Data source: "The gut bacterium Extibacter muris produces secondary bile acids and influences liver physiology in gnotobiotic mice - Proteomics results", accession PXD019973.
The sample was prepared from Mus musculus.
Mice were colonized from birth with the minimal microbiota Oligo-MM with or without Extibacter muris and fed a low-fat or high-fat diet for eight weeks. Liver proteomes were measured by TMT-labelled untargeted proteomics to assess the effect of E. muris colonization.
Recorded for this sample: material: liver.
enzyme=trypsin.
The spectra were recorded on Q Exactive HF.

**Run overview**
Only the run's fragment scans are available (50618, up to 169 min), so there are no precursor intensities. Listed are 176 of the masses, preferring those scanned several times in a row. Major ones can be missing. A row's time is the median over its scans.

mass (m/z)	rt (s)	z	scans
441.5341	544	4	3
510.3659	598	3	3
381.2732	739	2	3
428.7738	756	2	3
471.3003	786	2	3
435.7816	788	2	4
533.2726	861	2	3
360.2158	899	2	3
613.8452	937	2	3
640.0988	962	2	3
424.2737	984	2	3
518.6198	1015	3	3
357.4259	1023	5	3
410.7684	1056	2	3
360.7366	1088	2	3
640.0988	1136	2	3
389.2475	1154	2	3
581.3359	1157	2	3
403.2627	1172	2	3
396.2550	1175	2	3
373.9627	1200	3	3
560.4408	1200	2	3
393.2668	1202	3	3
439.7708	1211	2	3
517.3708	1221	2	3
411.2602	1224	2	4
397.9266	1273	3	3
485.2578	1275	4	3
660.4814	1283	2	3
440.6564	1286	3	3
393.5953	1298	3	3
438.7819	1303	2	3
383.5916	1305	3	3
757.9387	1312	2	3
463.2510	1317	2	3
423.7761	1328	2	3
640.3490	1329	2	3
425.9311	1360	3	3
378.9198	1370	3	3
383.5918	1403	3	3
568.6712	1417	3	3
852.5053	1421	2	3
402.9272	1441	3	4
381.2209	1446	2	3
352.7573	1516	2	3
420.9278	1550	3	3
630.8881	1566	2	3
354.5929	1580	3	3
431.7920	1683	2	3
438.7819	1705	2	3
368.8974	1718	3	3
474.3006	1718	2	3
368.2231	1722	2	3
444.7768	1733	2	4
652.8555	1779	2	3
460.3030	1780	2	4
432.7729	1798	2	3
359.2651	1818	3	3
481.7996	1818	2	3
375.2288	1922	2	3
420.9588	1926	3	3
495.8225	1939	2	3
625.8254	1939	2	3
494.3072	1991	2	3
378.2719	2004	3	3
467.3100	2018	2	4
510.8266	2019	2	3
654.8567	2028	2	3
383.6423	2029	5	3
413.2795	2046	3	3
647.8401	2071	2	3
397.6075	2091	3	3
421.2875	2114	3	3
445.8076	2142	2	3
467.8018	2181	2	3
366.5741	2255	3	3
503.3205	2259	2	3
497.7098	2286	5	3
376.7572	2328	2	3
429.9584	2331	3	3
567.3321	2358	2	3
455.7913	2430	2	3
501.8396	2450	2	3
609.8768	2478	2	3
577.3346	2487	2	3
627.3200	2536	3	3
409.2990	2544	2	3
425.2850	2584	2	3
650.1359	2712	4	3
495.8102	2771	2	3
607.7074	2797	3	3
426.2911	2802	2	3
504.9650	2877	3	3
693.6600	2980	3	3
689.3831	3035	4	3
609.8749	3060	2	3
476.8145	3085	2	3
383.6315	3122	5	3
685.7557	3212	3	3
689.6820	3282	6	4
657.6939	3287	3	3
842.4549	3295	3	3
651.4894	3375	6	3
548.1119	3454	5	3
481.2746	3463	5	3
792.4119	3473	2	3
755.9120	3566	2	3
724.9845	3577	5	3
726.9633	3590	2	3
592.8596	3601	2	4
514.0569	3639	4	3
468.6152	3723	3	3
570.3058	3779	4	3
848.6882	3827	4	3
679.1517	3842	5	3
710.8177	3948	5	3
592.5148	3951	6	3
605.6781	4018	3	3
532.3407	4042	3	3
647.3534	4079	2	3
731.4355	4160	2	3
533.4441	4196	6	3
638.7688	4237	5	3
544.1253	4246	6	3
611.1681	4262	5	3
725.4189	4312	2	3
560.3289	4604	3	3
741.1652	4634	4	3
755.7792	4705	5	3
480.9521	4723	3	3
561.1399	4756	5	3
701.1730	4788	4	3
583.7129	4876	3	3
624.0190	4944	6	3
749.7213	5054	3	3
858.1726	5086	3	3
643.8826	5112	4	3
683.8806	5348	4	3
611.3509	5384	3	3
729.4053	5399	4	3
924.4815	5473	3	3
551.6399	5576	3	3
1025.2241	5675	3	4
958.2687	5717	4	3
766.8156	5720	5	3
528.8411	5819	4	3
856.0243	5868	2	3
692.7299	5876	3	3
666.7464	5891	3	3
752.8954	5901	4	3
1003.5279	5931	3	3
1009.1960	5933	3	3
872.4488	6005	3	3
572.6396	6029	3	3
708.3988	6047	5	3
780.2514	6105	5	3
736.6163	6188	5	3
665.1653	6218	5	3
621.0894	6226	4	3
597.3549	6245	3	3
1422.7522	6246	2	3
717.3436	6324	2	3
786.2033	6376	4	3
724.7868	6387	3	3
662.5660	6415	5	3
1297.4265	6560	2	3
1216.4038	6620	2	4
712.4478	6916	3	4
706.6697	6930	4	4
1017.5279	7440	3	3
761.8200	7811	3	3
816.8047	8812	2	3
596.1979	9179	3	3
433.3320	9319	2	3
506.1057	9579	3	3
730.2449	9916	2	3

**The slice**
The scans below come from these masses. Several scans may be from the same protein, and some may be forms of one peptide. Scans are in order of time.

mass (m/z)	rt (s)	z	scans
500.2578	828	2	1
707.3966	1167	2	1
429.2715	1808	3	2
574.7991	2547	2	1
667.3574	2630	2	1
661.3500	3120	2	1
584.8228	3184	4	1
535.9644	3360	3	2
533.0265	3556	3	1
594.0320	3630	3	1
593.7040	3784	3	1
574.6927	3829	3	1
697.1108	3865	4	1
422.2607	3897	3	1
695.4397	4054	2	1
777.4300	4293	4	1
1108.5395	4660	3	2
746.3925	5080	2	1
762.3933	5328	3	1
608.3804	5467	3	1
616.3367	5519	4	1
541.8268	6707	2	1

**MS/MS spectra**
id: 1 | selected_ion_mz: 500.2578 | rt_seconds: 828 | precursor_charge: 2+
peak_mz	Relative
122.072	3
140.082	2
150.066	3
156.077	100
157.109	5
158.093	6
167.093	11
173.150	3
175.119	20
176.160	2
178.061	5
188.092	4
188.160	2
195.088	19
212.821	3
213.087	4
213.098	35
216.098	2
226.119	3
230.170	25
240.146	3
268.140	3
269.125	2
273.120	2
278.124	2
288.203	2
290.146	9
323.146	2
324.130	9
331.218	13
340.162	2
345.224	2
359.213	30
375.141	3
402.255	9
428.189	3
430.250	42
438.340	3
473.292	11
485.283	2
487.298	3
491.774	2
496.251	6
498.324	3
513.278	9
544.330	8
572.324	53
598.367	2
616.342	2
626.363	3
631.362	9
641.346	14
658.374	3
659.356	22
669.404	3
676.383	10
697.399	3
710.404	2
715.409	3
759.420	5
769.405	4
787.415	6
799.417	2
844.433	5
Interpreted peaks: [(156.077, "y1"), (572.324, "b4"), (430.250, "b2"), (213.098, "y2"), (359.213, "b1"), (230.170, "cleaved tag"), (659.356, "b5"), (195.088, "y2-H2O"), (641.346, "b5-H2O"), (331.218, "a1"), (473.292, "a3"), (402.255, "a2"), (631.362, "a5"), (324.130, "y3-NH3"), (544.330, "a4"), (787.415, "b6"), (759.420, "a6"), (844.433, "b7"), (769.405, "b6-H2O"), (428.189, "y4"), (216.098, "SQ internal"), (323.146, "y3-H2O"), (273.120, "SQG internal")]
Top candidate: [TMT6plex]-EAAASQGH (confidence 99%)
Source protein: Methionine-R-sulfoxide reductase B1 (Msrb1, Q9JLC3)

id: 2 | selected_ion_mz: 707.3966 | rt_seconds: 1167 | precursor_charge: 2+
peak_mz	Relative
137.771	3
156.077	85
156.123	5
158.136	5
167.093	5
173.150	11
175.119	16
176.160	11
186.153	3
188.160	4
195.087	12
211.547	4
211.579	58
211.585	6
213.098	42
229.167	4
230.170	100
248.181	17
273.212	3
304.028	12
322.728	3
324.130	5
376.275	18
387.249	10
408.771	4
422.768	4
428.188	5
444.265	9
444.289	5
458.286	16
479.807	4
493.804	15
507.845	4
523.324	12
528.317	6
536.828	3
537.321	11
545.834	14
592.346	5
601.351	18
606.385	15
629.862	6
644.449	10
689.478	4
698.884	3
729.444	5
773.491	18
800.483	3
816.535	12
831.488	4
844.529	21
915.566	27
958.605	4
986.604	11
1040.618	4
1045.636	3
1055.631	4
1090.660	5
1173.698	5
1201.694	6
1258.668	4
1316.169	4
Compared with scan 1, this peptide measures about 414.28 Da heavier. Recurring here: that scan's y1, y2 and y4. Shifted by that mass: that scan's b1 to 773.491 (b3 here), b2 to 844.529 (b4 here), b4 to 986.604 (b6 here), b6 to 1201.694 (b8 here).
Interpreted peaks: [(230.170, "cleaved tag"), (156.077, "y1"), (213.098, "y2"), (915.566, "b5"), (844.529, "b4"), (773.491, "b3"), (601.351, "b8^2"), (458.286, "b5^2"), (493.804, "b6^2"), (816.535, "a4"), (195.087, "y2-H2O"), (986.604, "b6"), (537.321, "b7^2"), (644.449, "b2"), (1201.694, "b8"), (629.862, "b9^2"), (528.317, "b7-H2O^2"), (1173.698, "a8"), (324.130, "y3-NH3"), (428.188, "y4"), (592.346, "b8-H2O^2"), (1055.631, "b7-H2O"), (958.605, "a6"), (698.884, "precursor-NH3^2")]
Top candidate: [TMT6plex]-GK[TMT6plex]EAAASQGH (confidence 99%)
Source protein: Methionine-R-sulfoxide reductase B1 (Msrb1, Q9JLC3)

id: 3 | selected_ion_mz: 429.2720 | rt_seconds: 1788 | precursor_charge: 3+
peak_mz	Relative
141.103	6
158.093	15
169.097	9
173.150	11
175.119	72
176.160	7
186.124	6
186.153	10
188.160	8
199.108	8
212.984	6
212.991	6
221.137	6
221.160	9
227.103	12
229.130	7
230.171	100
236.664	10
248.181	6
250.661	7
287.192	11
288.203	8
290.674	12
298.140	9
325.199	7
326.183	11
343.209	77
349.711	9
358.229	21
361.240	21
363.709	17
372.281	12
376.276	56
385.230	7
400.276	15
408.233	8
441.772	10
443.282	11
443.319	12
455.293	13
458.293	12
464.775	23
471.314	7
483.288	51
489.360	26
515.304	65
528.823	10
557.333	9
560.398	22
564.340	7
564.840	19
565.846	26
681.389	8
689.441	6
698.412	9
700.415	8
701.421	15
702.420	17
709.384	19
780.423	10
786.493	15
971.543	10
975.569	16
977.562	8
Interpreted peaks: [(230.171, "cleaved tag"), (376.276, "y1"), (483.288, "b2-NH3"), (489.360, "y2"), (560.398, "y3"), (709.384, "b4-NH3"), (363.709, "b4^2"), (786.493, "y5"), (290.674, "b3-NH3^2"), (780.423, "b5-NH3"), (298.140, "PEA internal"), (250.661, "b2^2"), (689.441, "y4")]
Top candidate: [TMT6plex]-NRPEALK[TMT6plex] (confidence 99%)
Source protein: Methionine-R-sulfoxide reductase B1 (Msrb1, Q9JLC3)

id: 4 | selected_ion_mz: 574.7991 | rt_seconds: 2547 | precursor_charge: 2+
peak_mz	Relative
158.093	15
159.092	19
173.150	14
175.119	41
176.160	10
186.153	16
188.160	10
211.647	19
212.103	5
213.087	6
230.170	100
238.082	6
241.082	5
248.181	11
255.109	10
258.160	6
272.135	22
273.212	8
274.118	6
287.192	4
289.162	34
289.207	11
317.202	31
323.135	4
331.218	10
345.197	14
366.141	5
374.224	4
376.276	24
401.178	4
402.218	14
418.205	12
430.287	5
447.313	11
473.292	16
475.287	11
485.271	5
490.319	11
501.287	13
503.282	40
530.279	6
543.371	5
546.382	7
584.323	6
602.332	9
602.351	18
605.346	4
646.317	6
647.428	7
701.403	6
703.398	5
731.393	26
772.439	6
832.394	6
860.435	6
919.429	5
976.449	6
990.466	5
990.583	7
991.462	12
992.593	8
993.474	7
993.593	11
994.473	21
Interpreted peaks: [(230.170, "cleaved tag"), (175.119, "y1"), (503.282, "b2"), (289.162, "y2"), (317.202, "b1"), (731.393, "b4"), (272.135, "y2-NH3"), (159.092, "immonium W"), (602.351, "b3"), (158.093, "y1-NH3"), (418.205, "y3"), (475.287, "a2"), (289.207, "a1"), (832.394, "y6"), (646.317, "y5"), (860.435, "b5"), (703.398, "a4"), (485.271, "b2-H2O"), (401.178, "y3-NH3")]
Top candidate: [TMT6plex]-SWVEENR (confidence 99%)
Source protein: 3-hydroxyanthranilate 3,4-dioxygenase (Haao, Q78JT3)
Looks chimeric with: [TMT6plex]-DGVTVAK[TMT6plex] [z=2] - y1 376.276, b2 402.218, y2 447.313, b3 501.287, y3 546.382, b4 602.332, y4 647.428, b5 701.403, b6 772.439

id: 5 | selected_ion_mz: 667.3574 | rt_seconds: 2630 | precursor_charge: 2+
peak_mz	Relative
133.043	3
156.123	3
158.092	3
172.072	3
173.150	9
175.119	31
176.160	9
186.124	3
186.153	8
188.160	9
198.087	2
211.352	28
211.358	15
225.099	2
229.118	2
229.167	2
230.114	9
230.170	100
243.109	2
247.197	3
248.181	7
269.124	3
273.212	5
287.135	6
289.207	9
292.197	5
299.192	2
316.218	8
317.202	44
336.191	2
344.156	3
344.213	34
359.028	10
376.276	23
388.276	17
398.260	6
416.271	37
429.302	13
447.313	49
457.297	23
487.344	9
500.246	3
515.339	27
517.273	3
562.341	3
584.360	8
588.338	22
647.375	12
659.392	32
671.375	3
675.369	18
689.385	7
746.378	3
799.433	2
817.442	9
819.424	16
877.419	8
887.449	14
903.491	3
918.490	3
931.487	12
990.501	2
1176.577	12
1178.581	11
Interpreted peaks: [(230.170, "cleaved tag"), (344.213, "b1"), (175.119, "y1"), (457.297, "b2"), (588.338, "b3"), (429.302, "a2"), (931.487, "b6"), (817.442, "b5"), (877.419, "y7"), (316.218, "a1"), (689.385, "b4"), (287.135, "y2-NH3"), (500.246, "y4-NH3"), (344.156, "TQN internal"), (903.491, "a6"), (746.378, "y6"), (671.375, "b4-H2O"), (158.092, "y1-NH3"), (517.273, "y4"), (799.433, "b5-H2O"), (990.501, "y8")]
Top candidate: [TMT6plex]-NIMTQNVER (confidence 99%)
Source protein: Vesicle-associated membrane protein 8 (Vamp8, O70404)

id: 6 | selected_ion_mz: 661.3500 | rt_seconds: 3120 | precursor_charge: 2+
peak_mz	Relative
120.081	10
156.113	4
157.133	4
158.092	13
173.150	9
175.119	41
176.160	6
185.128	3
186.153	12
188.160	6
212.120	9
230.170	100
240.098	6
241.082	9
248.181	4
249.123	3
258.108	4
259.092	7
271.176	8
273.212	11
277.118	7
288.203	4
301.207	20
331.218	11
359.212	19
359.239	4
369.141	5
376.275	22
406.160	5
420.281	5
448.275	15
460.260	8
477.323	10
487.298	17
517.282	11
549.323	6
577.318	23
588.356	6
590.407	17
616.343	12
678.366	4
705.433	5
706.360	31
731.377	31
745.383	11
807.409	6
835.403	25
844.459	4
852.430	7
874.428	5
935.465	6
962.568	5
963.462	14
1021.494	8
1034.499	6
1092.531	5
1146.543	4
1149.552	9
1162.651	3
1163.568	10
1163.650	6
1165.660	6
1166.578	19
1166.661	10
Interpreted peaks: [(230.170, "cleaved tag"), (175.119, "y1"), (706.360, "b4"), (835.403, "b5"), (577.318, "b3"), (301.207, "b1"), (487.298, "y4"), (448.275, "b2"), (963.462, "b6"), (158.092, "y1-NH3"), (616.343, "y5"), (273.212, "a1"), (745.383, "y6"), (120.081, "immonium F"), (1021.494, "y8"), (271.176, "y2-NH3"), (807.409, "a5"), (1034.499, "b7"), (935.465, "a6"), (549.323, "a3"), (406.160, "FEE internal"), (420.281, "a2"), (874.428, "y7"), (678.366, "a4"), (288.203, "y2"), (359.239, "y3")]
Top candidate: [TMT6plex]-AFEEEQALR (confidence 99%)
Source protein: 4-hydroxyphenylpyruvate dioxygenase (Hpd, P49429)
Looks chimeric with: [TMT6plex]-ETGVDLTK[TMT6plex] [z=2] - y1 376.275, b2 460.260, y2 477.323, b3 517.282, y3 590.407, y4 705.433, b5 731.377, b6 844.459, y7 962.568

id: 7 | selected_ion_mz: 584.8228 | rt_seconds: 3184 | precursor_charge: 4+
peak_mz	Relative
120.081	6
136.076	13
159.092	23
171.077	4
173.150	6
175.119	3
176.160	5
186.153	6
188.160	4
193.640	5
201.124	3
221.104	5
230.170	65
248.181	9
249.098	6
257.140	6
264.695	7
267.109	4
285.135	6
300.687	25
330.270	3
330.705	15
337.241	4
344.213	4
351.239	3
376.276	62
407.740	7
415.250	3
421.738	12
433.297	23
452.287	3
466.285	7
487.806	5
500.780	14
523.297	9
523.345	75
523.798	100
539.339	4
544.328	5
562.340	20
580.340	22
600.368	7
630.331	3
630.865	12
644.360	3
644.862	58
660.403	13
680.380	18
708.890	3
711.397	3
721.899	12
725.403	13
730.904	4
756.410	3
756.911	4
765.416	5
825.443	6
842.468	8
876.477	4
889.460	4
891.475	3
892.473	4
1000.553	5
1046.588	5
Interpreted peaks: [(523.798, "b5^2"), (523.345, "y2"), (230.170, "cleaved tag"), (376.276, "y1"), (644.862, "b7^2"), (580.340, "b6^2"), (680.380, "b8^2"), (330.705, "y3^2"), (660.403, "y3"), (721.899, "b9-H2O^2"), (466.285, "b4^2"), (257.140, "HF-CO internal"), (120.081, "immonium F"), (285.135, "HF internal"), (249.098, "EH-H2O internal"), (765.416, "b10-H2O^2"), (1046.588, "b5"), (730.904, "b9^2"), (267.109, "EH internal"), (344.213, "b1"), (876.477, "y5"), (351.239, "b2^2")]
Top candidate: [TMT6plex]-NK[TMT6plex]TEDLEATSEHFK[TMT6plex] (confidence 99%)
Source protein: Vesicle-associated membrane protein 8 (Vamp8, O70404)

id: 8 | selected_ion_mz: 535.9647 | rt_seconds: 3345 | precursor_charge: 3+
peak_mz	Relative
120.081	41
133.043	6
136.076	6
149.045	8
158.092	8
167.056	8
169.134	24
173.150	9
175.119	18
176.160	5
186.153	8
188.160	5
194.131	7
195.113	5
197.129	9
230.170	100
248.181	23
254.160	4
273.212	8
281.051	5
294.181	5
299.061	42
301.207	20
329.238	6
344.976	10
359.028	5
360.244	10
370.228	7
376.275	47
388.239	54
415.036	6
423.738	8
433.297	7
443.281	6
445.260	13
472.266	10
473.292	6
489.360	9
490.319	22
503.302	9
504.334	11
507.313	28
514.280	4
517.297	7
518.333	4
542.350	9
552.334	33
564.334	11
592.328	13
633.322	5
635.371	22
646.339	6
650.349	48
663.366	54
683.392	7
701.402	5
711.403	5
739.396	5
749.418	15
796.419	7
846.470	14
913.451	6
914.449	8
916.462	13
Interpreted peaks: [(230.170, "cleaved tag"), (388.239, "b2"), (663.366, "b4"), (650.349, "y3"), (376.275, "y1"), (120.081, "immonium F"), (507.313, "a3"), (169.134, "PV-CO internal"), (635.371, "a4"), (490.319, "y2"), (301.207, "b1"), (749.418, "y4"), (846.470, "y5"), (472.266, "y6^2"), (360.244, "a2"), (197.129, "PV internal"), (273.212, "a1"), (423.738, "y5^2"), (370.228, "b2-H2O"), (517.297, "b3-H2O"), (646.339, "b4-NH3"), (133.043, "immonium C(cam)"), (473.292, "y2-NH3"), (294.181, "PPV internal"), (195.113, "PP internal"), (633.322, "y3-NH3")]
Top candidate: [TMT6plex]-ASFQPPVC[Carbamidomethyl]NK[TMT6plex] (confidence 99%)
Source protein: 3-hydroxyanthranilate 3,4-dioxygenase (Haao, Q78JT3)

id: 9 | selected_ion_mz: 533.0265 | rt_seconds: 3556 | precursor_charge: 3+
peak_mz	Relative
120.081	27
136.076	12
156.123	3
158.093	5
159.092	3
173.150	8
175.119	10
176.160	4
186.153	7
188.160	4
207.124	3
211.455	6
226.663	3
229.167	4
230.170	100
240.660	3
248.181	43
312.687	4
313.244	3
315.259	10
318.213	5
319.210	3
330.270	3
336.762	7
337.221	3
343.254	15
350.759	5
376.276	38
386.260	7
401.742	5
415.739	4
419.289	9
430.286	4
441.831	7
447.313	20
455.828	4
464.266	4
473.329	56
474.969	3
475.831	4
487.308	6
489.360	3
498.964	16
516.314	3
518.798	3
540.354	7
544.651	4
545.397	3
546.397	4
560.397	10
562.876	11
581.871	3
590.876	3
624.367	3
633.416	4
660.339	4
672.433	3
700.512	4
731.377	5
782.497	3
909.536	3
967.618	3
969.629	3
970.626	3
Interpreted peaks: [(230.170, "cleaved tag"), (473.329, "y2"), (376.276, "y1"), (447.313, "b4-NH3^2"), (343.254, "b1"), (562.876, "b6^2"), (315.259, "a1"), (350.759, "b2^2"), (455.828, "b4^2"), (700.512, "b2"), (782.497, "y5-H2O")]
Top candidate: [TMT6plex]-LK[TMT6plex]PLVDPK[TMT6plex] (confidence 99%)
Source protein: Cytochrome P450, family 2, subfamily c, polypeptide 67 (Cyp2c67, Q569X9)

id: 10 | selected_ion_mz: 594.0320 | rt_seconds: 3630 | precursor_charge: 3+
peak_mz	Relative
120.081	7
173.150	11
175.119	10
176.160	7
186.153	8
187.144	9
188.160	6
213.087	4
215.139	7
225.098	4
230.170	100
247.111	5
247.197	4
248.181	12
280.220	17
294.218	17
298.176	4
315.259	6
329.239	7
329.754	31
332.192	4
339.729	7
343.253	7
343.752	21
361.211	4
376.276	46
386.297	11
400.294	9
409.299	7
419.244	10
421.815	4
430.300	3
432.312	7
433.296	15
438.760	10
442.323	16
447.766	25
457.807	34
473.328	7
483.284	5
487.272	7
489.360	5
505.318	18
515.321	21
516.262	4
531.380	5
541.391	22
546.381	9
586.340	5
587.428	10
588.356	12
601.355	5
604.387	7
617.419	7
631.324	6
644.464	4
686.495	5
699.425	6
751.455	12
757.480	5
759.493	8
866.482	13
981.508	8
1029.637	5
Interpreted peaks: [(230.170, "cleaved tag"), (376.276, "y1"), (457.807, "b4^2"), (343.752, "b2^2"), (515.321, "b5^2"), (505.318, "y2"), (294.218, "b1^2"), (866.482, "y5"), (588.356, "precursor-NH3^3"), (751.455, "y4"), (587.428, "b1"), (400.294, "b3^2"), (981.508, "y6"), (120.081, "immonium F"), (604.387, "y3"), (686.495, "b2"), (1029.637, "b5")]
Top candidate: [TMT6plex]-K[TMT6plex]VIN[Deamidated]DFVEK[TMT6plex] (confidence 99%)
Source protein: Alpha-1-antitrypsin 1-4 (Serpina1d, Q00897) (or a close relative)

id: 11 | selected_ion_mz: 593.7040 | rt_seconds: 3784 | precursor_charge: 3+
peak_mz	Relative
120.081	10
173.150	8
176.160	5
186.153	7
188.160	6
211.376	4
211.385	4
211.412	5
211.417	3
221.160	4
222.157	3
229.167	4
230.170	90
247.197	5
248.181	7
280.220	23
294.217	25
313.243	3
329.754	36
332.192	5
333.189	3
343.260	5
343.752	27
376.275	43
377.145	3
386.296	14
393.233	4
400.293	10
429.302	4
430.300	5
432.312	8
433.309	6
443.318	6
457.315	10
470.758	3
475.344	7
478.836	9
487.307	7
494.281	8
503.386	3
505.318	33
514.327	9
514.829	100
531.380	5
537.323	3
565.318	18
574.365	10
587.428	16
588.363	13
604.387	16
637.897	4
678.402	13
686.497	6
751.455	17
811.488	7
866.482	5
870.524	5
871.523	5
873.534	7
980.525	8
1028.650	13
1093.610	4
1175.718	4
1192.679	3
Compared with scan 10, the neutral mass is about 0.98 Da lighter. The peaks in common include scan 10's b2, b2^2, b3^2, y1, y2, y3, y4 and y5. Shifted by that mass, divided by the ion's charge: scan 10's b4^2 to 457.315, b5 to 1028.650, b5^2 to 514.829, y6 to 980.525.
Interpreted peaks: [(514.829, "b5^2"), (230.170, "cleaved tag"), (376.275, "y1"), (505.318, "y2"), (343.752, "b2^2"), (294.217, "b1^2"), (751.455, "y4"), (604.387, "y3"), (587.428, "b1"), (1028.650, "b5"), (588.363, "b6^2"), (457.315, "b4^2"), (120.081, "immonium F"), (400.293, "b3^2"), (980.525, "y6"), (487.307, "y2-H2O"), (686.497, "b2"), (866.482, "y5"), (1093.610, "y7"), (637.897, "b7^2"), (1175.718, "b6"), (1192.679, "y8"), (377.145, "NDF internal")]
Top candidate: [TMT6plex]-K[TMT6plex]VINDFVEK[TMT6plex] (confidence 99%)
Source protein: Alpha-1-antitrypsin 1-4 (Serpina1d, Q00897) (or a close relative)

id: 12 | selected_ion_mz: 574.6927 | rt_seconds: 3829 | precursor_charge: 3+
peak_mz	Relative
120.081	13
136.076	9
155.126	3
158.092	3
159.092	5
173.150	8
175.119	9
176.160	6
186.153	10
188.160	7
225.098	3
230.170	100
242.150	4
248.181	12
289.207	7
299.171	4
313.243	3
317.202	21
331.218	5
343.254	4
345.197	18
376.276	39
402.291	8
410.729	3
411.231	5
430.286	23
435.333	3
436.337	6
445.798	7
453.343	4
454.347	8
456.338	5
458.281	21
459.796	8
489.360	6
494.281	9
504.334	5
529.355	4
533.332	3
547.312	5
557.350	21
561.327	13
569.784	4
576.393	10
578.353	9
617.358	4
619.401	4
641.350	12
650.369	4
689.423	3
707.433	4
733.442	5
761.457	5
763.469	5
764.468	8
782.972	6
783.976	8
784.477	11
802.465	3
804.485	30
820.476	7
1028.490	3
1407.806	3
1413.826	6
Interpreted peaks: [(230.170, "cleaved tag"), (376.276, "y1"), (804.485, "y5"), (430.286, "b2"), (317.202, "b1"), (561.327, "b3"), (576.393, "y3"), (459.796, "b4^2"), (402.291, "a2"), (289.207, "a1"), (489.360, "y2"), (707.433, "y4"), (617.358, "b7^2"), (533.332, "a3"), (689.423, "y4-H2O")]
Top candidate: [TMT6plex]-SIMK[TMT6plex]PMSLK[TMT6plex] (confidence 99%)
Source protein: 3-hydroxyanthranilate 3,4-dioxygenase (Haao, Q78JT3)

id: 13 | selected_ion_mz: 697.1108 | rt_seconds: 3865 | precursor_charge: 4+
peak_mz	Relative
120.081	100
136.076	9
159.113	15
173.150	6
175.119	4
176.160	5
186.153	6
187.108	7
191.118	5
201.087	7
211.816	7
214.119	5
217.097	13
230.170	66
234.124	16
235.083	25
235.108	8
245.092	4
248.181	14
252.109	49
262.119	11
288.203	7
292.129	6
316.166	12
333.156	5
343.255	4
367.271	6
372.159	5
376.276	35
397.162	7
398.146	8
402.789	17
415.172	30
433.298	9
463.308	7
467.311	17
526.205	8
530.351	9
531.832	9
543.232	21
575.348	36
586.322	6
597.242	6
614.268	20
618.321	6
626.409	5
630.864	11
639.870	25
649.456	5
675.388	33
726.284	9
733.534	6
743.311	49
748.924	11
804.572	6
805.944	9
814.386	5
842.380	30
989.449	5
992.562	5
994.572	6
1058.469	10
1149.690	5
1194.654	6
Interpreted peaks: [(120.081, "immonium F"), (230.170, "cleaved tag"), (252.109, "b2"), (743.311, "b6"), (575.348, "y6^2"), (376.276, "y1"), (675.388, "y8^2"), (415.172, "b3"), (842.380, "b7"), (235.083, "b2-NH3"), (639.870, "y7^2"), (543.232, "b4"), (614.268, "b5"), (402.789, "y3^2"), (467.311, "y4^2"), (234.124, "NF-CO internal"), (159.113, "SV-CO internal"), (217.097, "FS-H2O internal"), (262.119, "NF internal"), (630.864, "y7-H2O^2"), (748.924, "y9^2"), (1058.469, "b9-H2O"), (726.284, "b6-NH3"), (531.832, "y5^2"), (136.076, "immonium Y"), (805.944, "y10^2"), (235.108, "FS internal"), (526.205, "b4-NH3"), (398.146, "b3-NH3"), (187.108, "SV internal"), (201.087, "AE internal"), (397.162, "b3-H2O"), (804.572, "y3"), (597.242, "b5-NH3"), (367.271, "y2^2"), (733.534, "y2"), (292.129, "YQ internal"), (333.156, "NFA internal"), (814.386, "a7"), (989.449, "b8"), (372.159, "b6^2"), (214.119, "VN internal"), (1149.690, "y6")]
Top candidate: NHYQAEVFSVNFAESEEAK[TMT6plex]K[TMT6plex] (confidence 99%)
Source protein: Alpha-1-antitrypsin 1-4 (Serpina1d, Q00897) (or a close relative)

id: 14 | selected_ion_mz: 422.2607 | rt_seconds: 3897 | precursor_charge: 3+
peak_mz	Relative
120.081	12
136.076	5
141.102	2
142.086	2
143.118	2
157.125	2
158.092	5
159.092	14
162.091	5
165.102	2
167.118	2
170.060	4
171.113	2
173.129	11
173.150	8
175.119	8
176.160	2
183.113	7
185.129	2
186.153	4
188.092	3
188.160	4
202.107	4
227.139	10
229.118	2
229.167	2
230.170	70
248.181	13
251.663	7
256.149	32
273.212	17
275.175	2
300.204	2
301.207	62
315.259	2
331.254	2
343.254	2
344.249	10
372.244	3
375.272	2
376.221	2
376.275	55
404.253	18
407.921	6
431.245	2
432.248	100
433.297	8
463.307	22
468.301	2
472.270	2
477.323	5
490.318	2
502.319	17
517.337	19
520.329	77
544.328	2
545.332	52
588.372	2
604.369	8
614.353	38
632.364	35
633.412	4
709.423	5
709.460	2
Interpreted peaks: [(432.248, "b2"), (520.329, "y3"), (230.170, "cleaved tag"), (301.207, "b1"), (376.275, "y1"), (545.332, "b3"), (614.353, "b4-H2O"), (632.364, "b4"), (463.307, "y2"), (517.337, "a3"), (404.253, "a2"), (502.319, "y3-H2O"), (273.212, "a1"), (604.369, "a4"), (251.663, "y3-H2O^2"), (633.412, "y4"), (171.113, "LG internal"), (143.118, "LG-CO internal")]
Top candidate: [TMT6plex]-AMLSLGSK[TMT6plex] (confidence 99%)
Source protein: Alpha-1-antitrypsin 1-4 (Serpina1d, Q00897) (or a close relative)

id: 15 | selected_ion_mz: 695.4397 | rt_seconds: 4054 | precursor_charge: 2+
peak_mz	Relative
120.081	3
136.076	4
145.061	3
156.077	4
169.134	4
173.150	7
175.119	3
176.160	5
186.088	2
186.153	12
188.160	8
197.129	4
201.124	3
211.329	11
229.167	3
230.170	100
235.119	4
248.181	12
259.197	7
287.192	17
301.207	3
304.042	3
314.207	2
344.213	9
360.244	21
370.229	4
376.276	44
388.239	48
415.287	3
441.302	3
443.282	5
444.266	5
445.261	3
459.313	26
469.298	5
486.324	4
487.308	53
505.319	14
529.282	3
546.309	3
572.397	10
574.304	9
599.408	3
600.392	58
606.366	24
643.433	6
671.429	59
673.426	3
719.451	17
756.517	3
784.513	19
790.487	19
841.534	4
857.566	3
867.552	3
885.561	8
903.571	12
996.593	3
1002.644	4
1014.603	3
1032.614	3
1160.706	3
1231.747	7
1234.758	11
Interpreted peaks: [(230.170, "cleaved tag"), (671.429, "b5"), (600.392, "b4"), (487.308, "b3"), (388.239, "b2"), (376.276, "y1"), (459.313, "a3"), (606.366, "y3"), (360.244, "a2"), (790.487, "y5"), (784.513, "b6"), (719.451, "y4"), (287.192, "b1"), (505.319, "y2"), (903.571, "y6"), (572.397, "a4"), (885.561, "b7"), (259.197, "a1"), (643.433, "a5"), (443.282, "y6-H2O^2"), (469.298, "b3-H2O"), (1002.644, "y7"), (370.229, "b2-H2O"), (1014.603, "b8"), (201.124, "TV internal"), (867.552, "b7-H2O"), (756.517, "a6"), (996.593, "b8-H2O"), (857.566, "a7"), (314.207, "TVL internal")]
Top candidate: [TMT6plex]-GTVLALTEK[TMT6plex] (confidence 99%)
Source protein: Thioredoxin domain-containing protein 5 (Txndc5, Q91W90)

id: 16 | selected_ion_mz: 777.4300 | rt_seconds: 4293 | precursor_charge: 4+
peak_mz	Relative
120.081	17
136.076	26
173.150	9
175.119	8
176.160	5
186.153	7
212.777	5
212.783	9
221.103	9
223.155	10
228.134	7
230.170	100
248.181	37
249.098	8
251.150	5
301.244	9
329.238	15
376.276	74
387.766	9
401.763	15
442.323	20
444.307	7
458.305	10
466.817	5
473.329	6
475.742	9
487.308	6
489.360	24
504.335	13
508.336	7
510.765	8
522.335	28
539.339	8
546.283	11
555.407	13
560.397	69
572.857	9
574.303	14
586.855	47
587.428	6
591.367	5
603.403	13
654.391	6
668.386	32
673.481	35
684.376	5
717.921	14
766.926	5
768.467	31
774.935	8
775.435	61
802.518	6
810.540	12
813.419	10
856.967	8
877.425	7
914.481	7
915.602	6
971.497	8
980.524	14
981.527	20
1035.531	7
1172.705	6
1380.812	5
Interpreted peaks: [(230.170, "cleaved tag"), (376.276, "y1"), (560.397, "y3"), (775.435, "b9^2"), (586.855, "b6^2"), (673.481, "y4"), (668.386, "b7^2"), (522.335, "b5^2"), (136.076, "immonium Y"), (489.360, "y2"), (401.763, "b3^2"), (717.921, "b8^2"), (810.540, "y5"), (458.305, "b4^2"), (223.155, "HI-CO internal"), (856.967, "b10^2"), (971.497, "b13^2"), (539.339, "y8-NH3^2"), (914.481, "b11^2"), (228.134, "VQ internal"), (1035.531, "b15^2"), (915.602, "b4"), (802.518, "b3"), (1172.705, "b6"), (587.428, "b1"), (766.926, "b9-NH3^2"), (251.150, "HI internal")]
Top candidate: [TMT6plex]-K[TMT6plex]SQIQEYVDYN[Deamidated]GGAGVQHIALK[TMT6plex] (confidence 98%)
Source protein: 4-hydroxyphenylpyruvate dioxygenase (Hpd, P49429)

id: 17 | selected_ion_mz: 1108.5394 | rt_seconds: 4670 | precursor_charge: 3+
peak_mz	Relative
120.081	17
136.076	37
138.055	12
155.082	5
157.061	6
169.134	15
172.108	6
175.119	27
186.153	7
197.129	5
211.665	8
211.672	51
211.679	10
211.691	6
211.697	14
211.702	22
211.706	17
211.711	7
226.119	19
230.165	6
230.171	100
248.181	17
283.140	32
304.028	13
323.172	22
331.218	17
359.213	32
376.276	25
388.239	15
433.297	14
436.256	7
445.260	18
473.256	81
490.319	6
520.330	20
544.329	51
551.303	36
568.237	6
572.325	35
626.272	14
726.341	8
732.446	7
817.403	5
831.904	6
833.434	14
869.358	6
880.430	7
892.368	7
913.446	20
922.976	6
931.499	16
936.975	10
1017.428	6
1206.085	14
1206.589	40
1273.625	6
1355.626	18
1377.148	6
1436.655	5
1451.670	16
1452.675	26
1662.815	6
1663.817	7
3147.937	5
Interpreted peaks: [(230.171, "cleaved tag"), (473.256, "b2"), (544.329, "a3"), (136.076, "immonium Y"), (572.325, "b3"), (359.213, "b1"), (175.119, "y1"), (1452.675, "y11"), (323.172, "PPQ internal"), (913.446, "b6"), (1355.626, "y10"), (445.260, "a2"), (331.218, "a1"), (120.081, "immonium F"), (626.272, "y4"), (1206.085, "y20^2"), (1663.817, "y13 iso1"), (436.256, "LPPQ internal"), (831.904, "y13^2"), (1662.815, "y13")]
Top candidate: [TMT6plex]-ENVPEDSRPSTGYPLPPQIFN[Deamidated]EC[Carbamidomethyl]QYR (confidence 20%) / [TMT6plex]-ENVPEDSRPSTGYPLPPQ[Deamidated]IFNEC[Carbamidomethyl]QYR (confidence 15%) / [TMT6plex]-ENVPEDSRPSTGYPLPPQIFNEC[Carbamidomethyl]QYR as its M+1 isotope (confidence 5%)
Source protein: Adapter Sh3bgrl (Sh3bgrl, Q9JJU8), if the peptide is right

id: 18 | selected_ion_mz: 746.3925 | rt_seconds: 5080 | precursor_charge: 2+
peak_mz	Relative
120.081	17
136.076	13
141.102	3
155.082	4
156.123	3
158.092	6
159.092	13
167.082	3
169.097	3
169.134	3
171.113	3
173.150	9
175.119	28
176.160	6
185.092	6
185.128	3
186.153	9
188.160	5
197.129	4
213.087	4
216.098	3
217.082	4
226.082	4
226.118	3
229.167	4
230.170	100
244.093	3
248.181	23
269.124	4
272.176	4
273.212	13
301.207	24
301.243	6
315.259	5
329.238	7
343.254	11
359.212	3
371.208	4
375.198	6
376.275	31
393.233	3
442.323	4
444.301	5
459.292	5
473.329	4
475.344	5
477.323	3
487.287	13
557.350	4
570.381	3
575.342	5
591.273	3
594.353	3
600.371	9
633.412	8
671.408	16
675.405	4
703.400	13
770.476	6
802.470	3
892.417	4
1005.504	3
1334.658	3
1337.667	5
Interpreted peaks: [(230.170, "cleaved tag"), (175.119, "y1"), (301.207, "b1"), (671.408, "b4"), (487.287, "b2"), (159.092, "immonium W"), (273.212, "a1"), (600.371, "b3"), (375.198, "y3"), (770.476, "b5"), (158.092, "y1-NH3"), (459.292, "a2"), (892.417, "y8"), (371.208, "WIA internal"), (1005.504, "y9"), (591.273, "y5")]
Top candidate: [TMT6plex]-AWIAVMSEAER (confidence 99%)
Source protein: Protein kinase C and casein kinase substrate in neurons protein 2 (Pacsin2, Q9WVE8)

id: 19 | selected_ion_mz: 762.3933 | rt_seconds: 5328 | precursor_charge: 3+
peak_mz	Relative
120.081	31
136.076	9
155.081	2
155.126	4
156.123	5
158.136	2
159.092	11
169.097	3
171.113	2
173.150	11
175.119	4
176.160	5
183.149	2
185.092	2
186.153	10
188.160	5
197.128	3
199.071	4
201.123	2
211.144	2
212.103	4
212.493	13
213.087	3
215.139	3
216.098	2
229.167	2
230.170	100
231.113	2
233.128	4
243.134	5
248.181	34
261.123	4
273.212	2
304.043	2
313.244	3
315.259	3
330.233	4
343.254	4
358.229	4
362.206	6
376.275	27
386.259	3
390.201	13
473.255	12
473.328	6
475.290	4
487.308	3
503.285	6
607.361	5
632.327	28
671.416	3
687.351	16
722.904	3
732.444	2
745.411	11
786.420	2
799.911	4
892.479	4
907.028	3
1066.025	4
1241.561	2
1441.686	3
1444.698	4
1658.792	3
Interpreted peaks: [(230.170, "cleaved tag"), (376.275, "y1"), (687.351, "b4"), (473.255, "b2"), (159.092, "immonium W"), (607.361, "y4"), (358.229, "b1"), (330.233, "a1"), (799.911, "y11^2"), (786.420, "b5")]
Top candidate: [TMT6plex]-QDVDVWLWQQEGSSK[TMT6plex] with a sodium ion in place of a proton (+21.982 Da) (unlocalised) (confidence 40%)
Source protein: 3-hydroxyanthranilate 3,4-dioxygenase (Haao, Q78JT3), if the peptide is right

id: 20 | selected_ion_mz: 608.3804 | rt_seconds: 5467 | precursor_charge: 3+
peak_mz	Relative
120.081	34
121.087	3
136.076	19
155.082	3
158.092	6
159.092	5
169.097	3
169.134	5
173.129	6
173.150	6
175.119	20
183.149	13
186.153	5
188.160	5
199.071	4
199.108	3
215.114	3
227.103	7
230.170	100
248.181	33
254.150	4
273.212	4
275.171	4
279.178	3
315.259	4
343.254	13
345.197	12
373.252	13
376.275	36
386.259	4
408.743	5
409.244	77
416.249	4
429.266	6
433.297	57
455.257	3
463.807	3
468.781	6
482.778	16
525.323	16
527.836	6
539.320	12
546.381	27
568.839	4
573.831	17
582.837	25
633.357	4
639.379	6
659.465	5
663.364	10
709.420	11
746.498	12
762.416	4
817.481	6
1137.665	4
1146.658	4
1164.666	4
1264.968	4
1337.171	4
Interpreted peaks: [(230.170, "cleaved tag"), (409.244, "b3^2"), (433.297, "y2"), (376.275, "y1"), (120.081, "immonium F"), (546.381, "y3"), (582.837, "b6^2"), (573.831, "b6-H2O^2"), (482.778, "b4^2"), (746.498, "y5"), (345.197, "b1"), (539.320, "b5^2"), (817.481, "b3"), (639.379, "b7^2"), (659.465, "y4"), (1164.666, "b6"), (1146.658, "b6-H2O")]
Top candidate: [TMT6plex]-DK[TMT6plex]DFLSLIGK[TMT6plex] (confidence 99%)
Source protein: Cytochrome P450, family 2, subfamily c, polypeptide 67 (Cyp2c67, Q569X9)

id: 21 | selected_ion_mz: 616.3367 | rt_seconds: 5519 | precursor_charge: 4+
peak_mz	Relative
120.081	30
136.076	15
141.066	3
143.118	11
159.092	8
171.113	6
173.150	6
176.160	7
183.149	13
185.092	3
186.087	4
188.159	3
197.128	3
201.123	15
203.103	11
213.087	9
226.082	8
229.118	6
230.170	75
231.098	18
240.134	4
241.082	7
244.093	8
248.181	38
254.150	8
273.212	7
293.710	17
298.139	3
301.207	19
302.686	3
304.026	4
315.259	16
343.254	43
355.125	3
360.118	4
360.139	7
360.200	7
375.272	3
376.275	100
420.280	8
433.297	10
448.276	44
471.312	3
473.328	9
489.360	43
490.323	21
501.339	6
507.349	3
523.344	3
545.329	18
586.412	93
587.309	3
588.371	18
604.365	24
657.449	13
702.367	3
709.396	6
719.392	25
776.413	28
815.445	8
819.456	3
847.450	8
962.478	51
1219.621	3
Interpreted peaks: [(376.275, "y1"), (586.412, "y3"), (230.170, "cleaved tag"), (962.478, "b7"), (489.360, "y2"), (343.254, "b1"), (120.081, "immonium F"), (776.413, "b5"), (719.392, "b4"), (604.365, "b3"), (490.323, "b2"), (231.098, "TE internal"), (293.710, "y3^2"), (315.259, "a1"), (201.123, "LS internal"), (657.449, "y4"), (203.103, "TE-CO internal"), (143.118, "GI-CO internal"), (213.087, "TE-H2O internal"), (847.450, "b6"), (226.082, "EN-H2O internal"), (244.093, "EN internal"), (360.139, "TEE internal"), (171.113, "GI internal"), (229.118, "DL internal"), (186.087, "NA internal"), (1219.621, "b10"), (702.367, "b4-NH3"), (819.456, "a6")]
Top candidate: [TMT6plex]-IFNN[Deamidated]GADLSGITEENAPLK[TMT6plex] (confidence 99%)
Source protein: Alpha-1-antitrypsin 1-4 (Serpina1d, Q00897) (or a close relative)

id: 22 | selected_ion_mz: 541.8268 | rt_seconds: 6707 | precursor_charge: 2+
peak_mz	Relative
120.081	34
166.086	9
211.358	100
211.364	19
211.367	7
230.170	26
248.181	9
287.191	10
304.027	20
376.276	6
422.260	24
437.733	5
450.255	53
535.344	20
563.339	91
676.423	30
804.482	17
Interpreted peaks: [(563.339, "b3"), (450.255, "b2"), (120.081, "immonium F"), (676.423, "b4"), (230.170, "cleaved tag"), (422.260, "a2"), (535.344, "a3"), (804.482, "b5"), (287.191, "b1"), (166.086, "y1")]
Top candidate: [TMT6plex]-GYLLQIF (confidence 99%)
Source protein: 4-hydroxyphenylpyruvate dioxygenase (Hpd, P49429)

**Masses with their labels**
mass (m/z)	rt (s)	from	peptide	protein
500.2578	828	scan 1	[TMT6plex]-EAAASQGH	Msrb1
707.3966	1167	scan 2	[TMT6plex]-GK[TMT6plex]EAAASQGH	Msrb1
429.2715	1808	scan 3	[TMT6plex]-NRPEALK[TMT6plex]	Msrb1
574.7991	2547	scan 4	[TMT6plex]-SWVEENR	Haao
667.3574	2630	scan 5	[TMT6plex]-NIMTQNVER	Vamp8
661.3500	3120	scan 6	[TMT6plex]-AFEEEQALR	Hpd
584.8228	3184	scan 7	[TMT6plex]-NK[TMT6plex]TEDLEATSEHFK[TMT6plex]	Vamp8
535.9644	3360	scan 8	[TMT6plex]-ASFQPPVC[Carbamidomethyl]NK[TMT6plex]	Haao
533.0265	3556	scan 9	[TMT6plex]-LK[TMT6plex]PLVDPK[TMT6plex]	Cyp2c67
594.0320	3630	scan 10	[TMT6plex]-K[TMT6plex]VIN[Deamidated]DFVEK[TMT6plex]	Serpina1d (or a close relative)
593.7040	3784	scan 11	[TMT6plex]-K[TMT6plex]VINDFVEK[TMT6plex]	Serpina1d (or a close relative)
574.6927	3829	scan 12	[TMT6plex]-SIMK[TMT6plex]PMSLK[TMT6plex]	Haao
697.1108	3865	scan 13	NHYQAEVFSVNFAESEEAK[TMT6plex]K[TMT6plex]	Serpina1d (or a close relative)
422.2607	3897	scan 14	[TMT6plex]-AMLSLGSK[TMT6plex]	Serpina1d (or a close relative)
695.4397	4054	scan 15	[TMT6plex]-GTVLALTEK[TMT6plex]	Txndc5
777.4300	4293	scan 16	[TMT6plex]-K[TMT6plex]SQIQEYVDYN[Deamidated]GGAGVQHIALK[TMT6plex]	Hpd
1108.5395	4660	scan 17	[TMT6plex]-ENVPEDSRPSTGYPLPPQIFN[Deamidated]EC[Carbamidomethyl]QYR (only a guess)	Sh3bgrl, if the peptide is right
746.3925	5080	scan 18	[TMT6plex]-AWIAVMSEAER	Pacsin2
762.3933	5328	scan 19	[TMT6plex]-QDVDVWLWQQEGSSK[TMT6plex] and a sodium ion in place of a proton (+21.982 Da), position not fixed by the fragments (only a guess)	Haao, if the peptide is right
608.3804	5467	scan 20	[TMT6plex]-DK[TMT6plex]DFLSLIGK[TMT6plex]	Cyp2c67
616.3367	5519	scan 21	[TMT6plex]-IFNN[Deamidated]GADLSGITEENAPLK[TMT6plex]	Serpina1d (or a close relative)
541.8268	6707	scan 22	[TMT6plex]-GYLLQIF	Hpd

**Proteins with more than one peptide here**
- Scans 1, 2 and 3: 3 peptides of Methionine-R-sulfoxide reductase B1 (Msrb1, Q9JLC3). These scans cover residues 62-68 and 107-116 of its 116 residues.
- Scans 4, 8 and 12: 3 peptides of 3-hydroxyanthranilate 3,4-dioxygenase (Haao, Q78JT3). These scans cover residues 9-25 and 176-184 of its 286 residues. Scan 19 may belong here too.
- Scans 5 and 7: 2 peptides of Vesicle-associated membrane protein 8 (Vamp8, O70404). These scans cover residues 25-33 and 46-59 of its 101 residues.
- Scans 6, 16 and 22: 3 peptides of 4-hydroxyphenylpyruvate dioxygenase (Hpd, P49429). These scans cover residues 249-270, 330-336 and 370-378 of its 393 residues.
- Scans 9 and 20: 2 peptides of Cytochrome P450, family 2, subfamily c, polypeptide 67 (Cyp2c67, Q569X9). These scans cover residues 191-200 and 458-465 of its 491 residues.
- Scans 10, 11, 13, 14 and 21: 4 peptides of Alpha-1-antitrypsin 1-4 (Serpina1d, Q00897). These scans cover residues 80-87, 154-181 and 329-347 of its 413 residues. Each could also come from a close relative.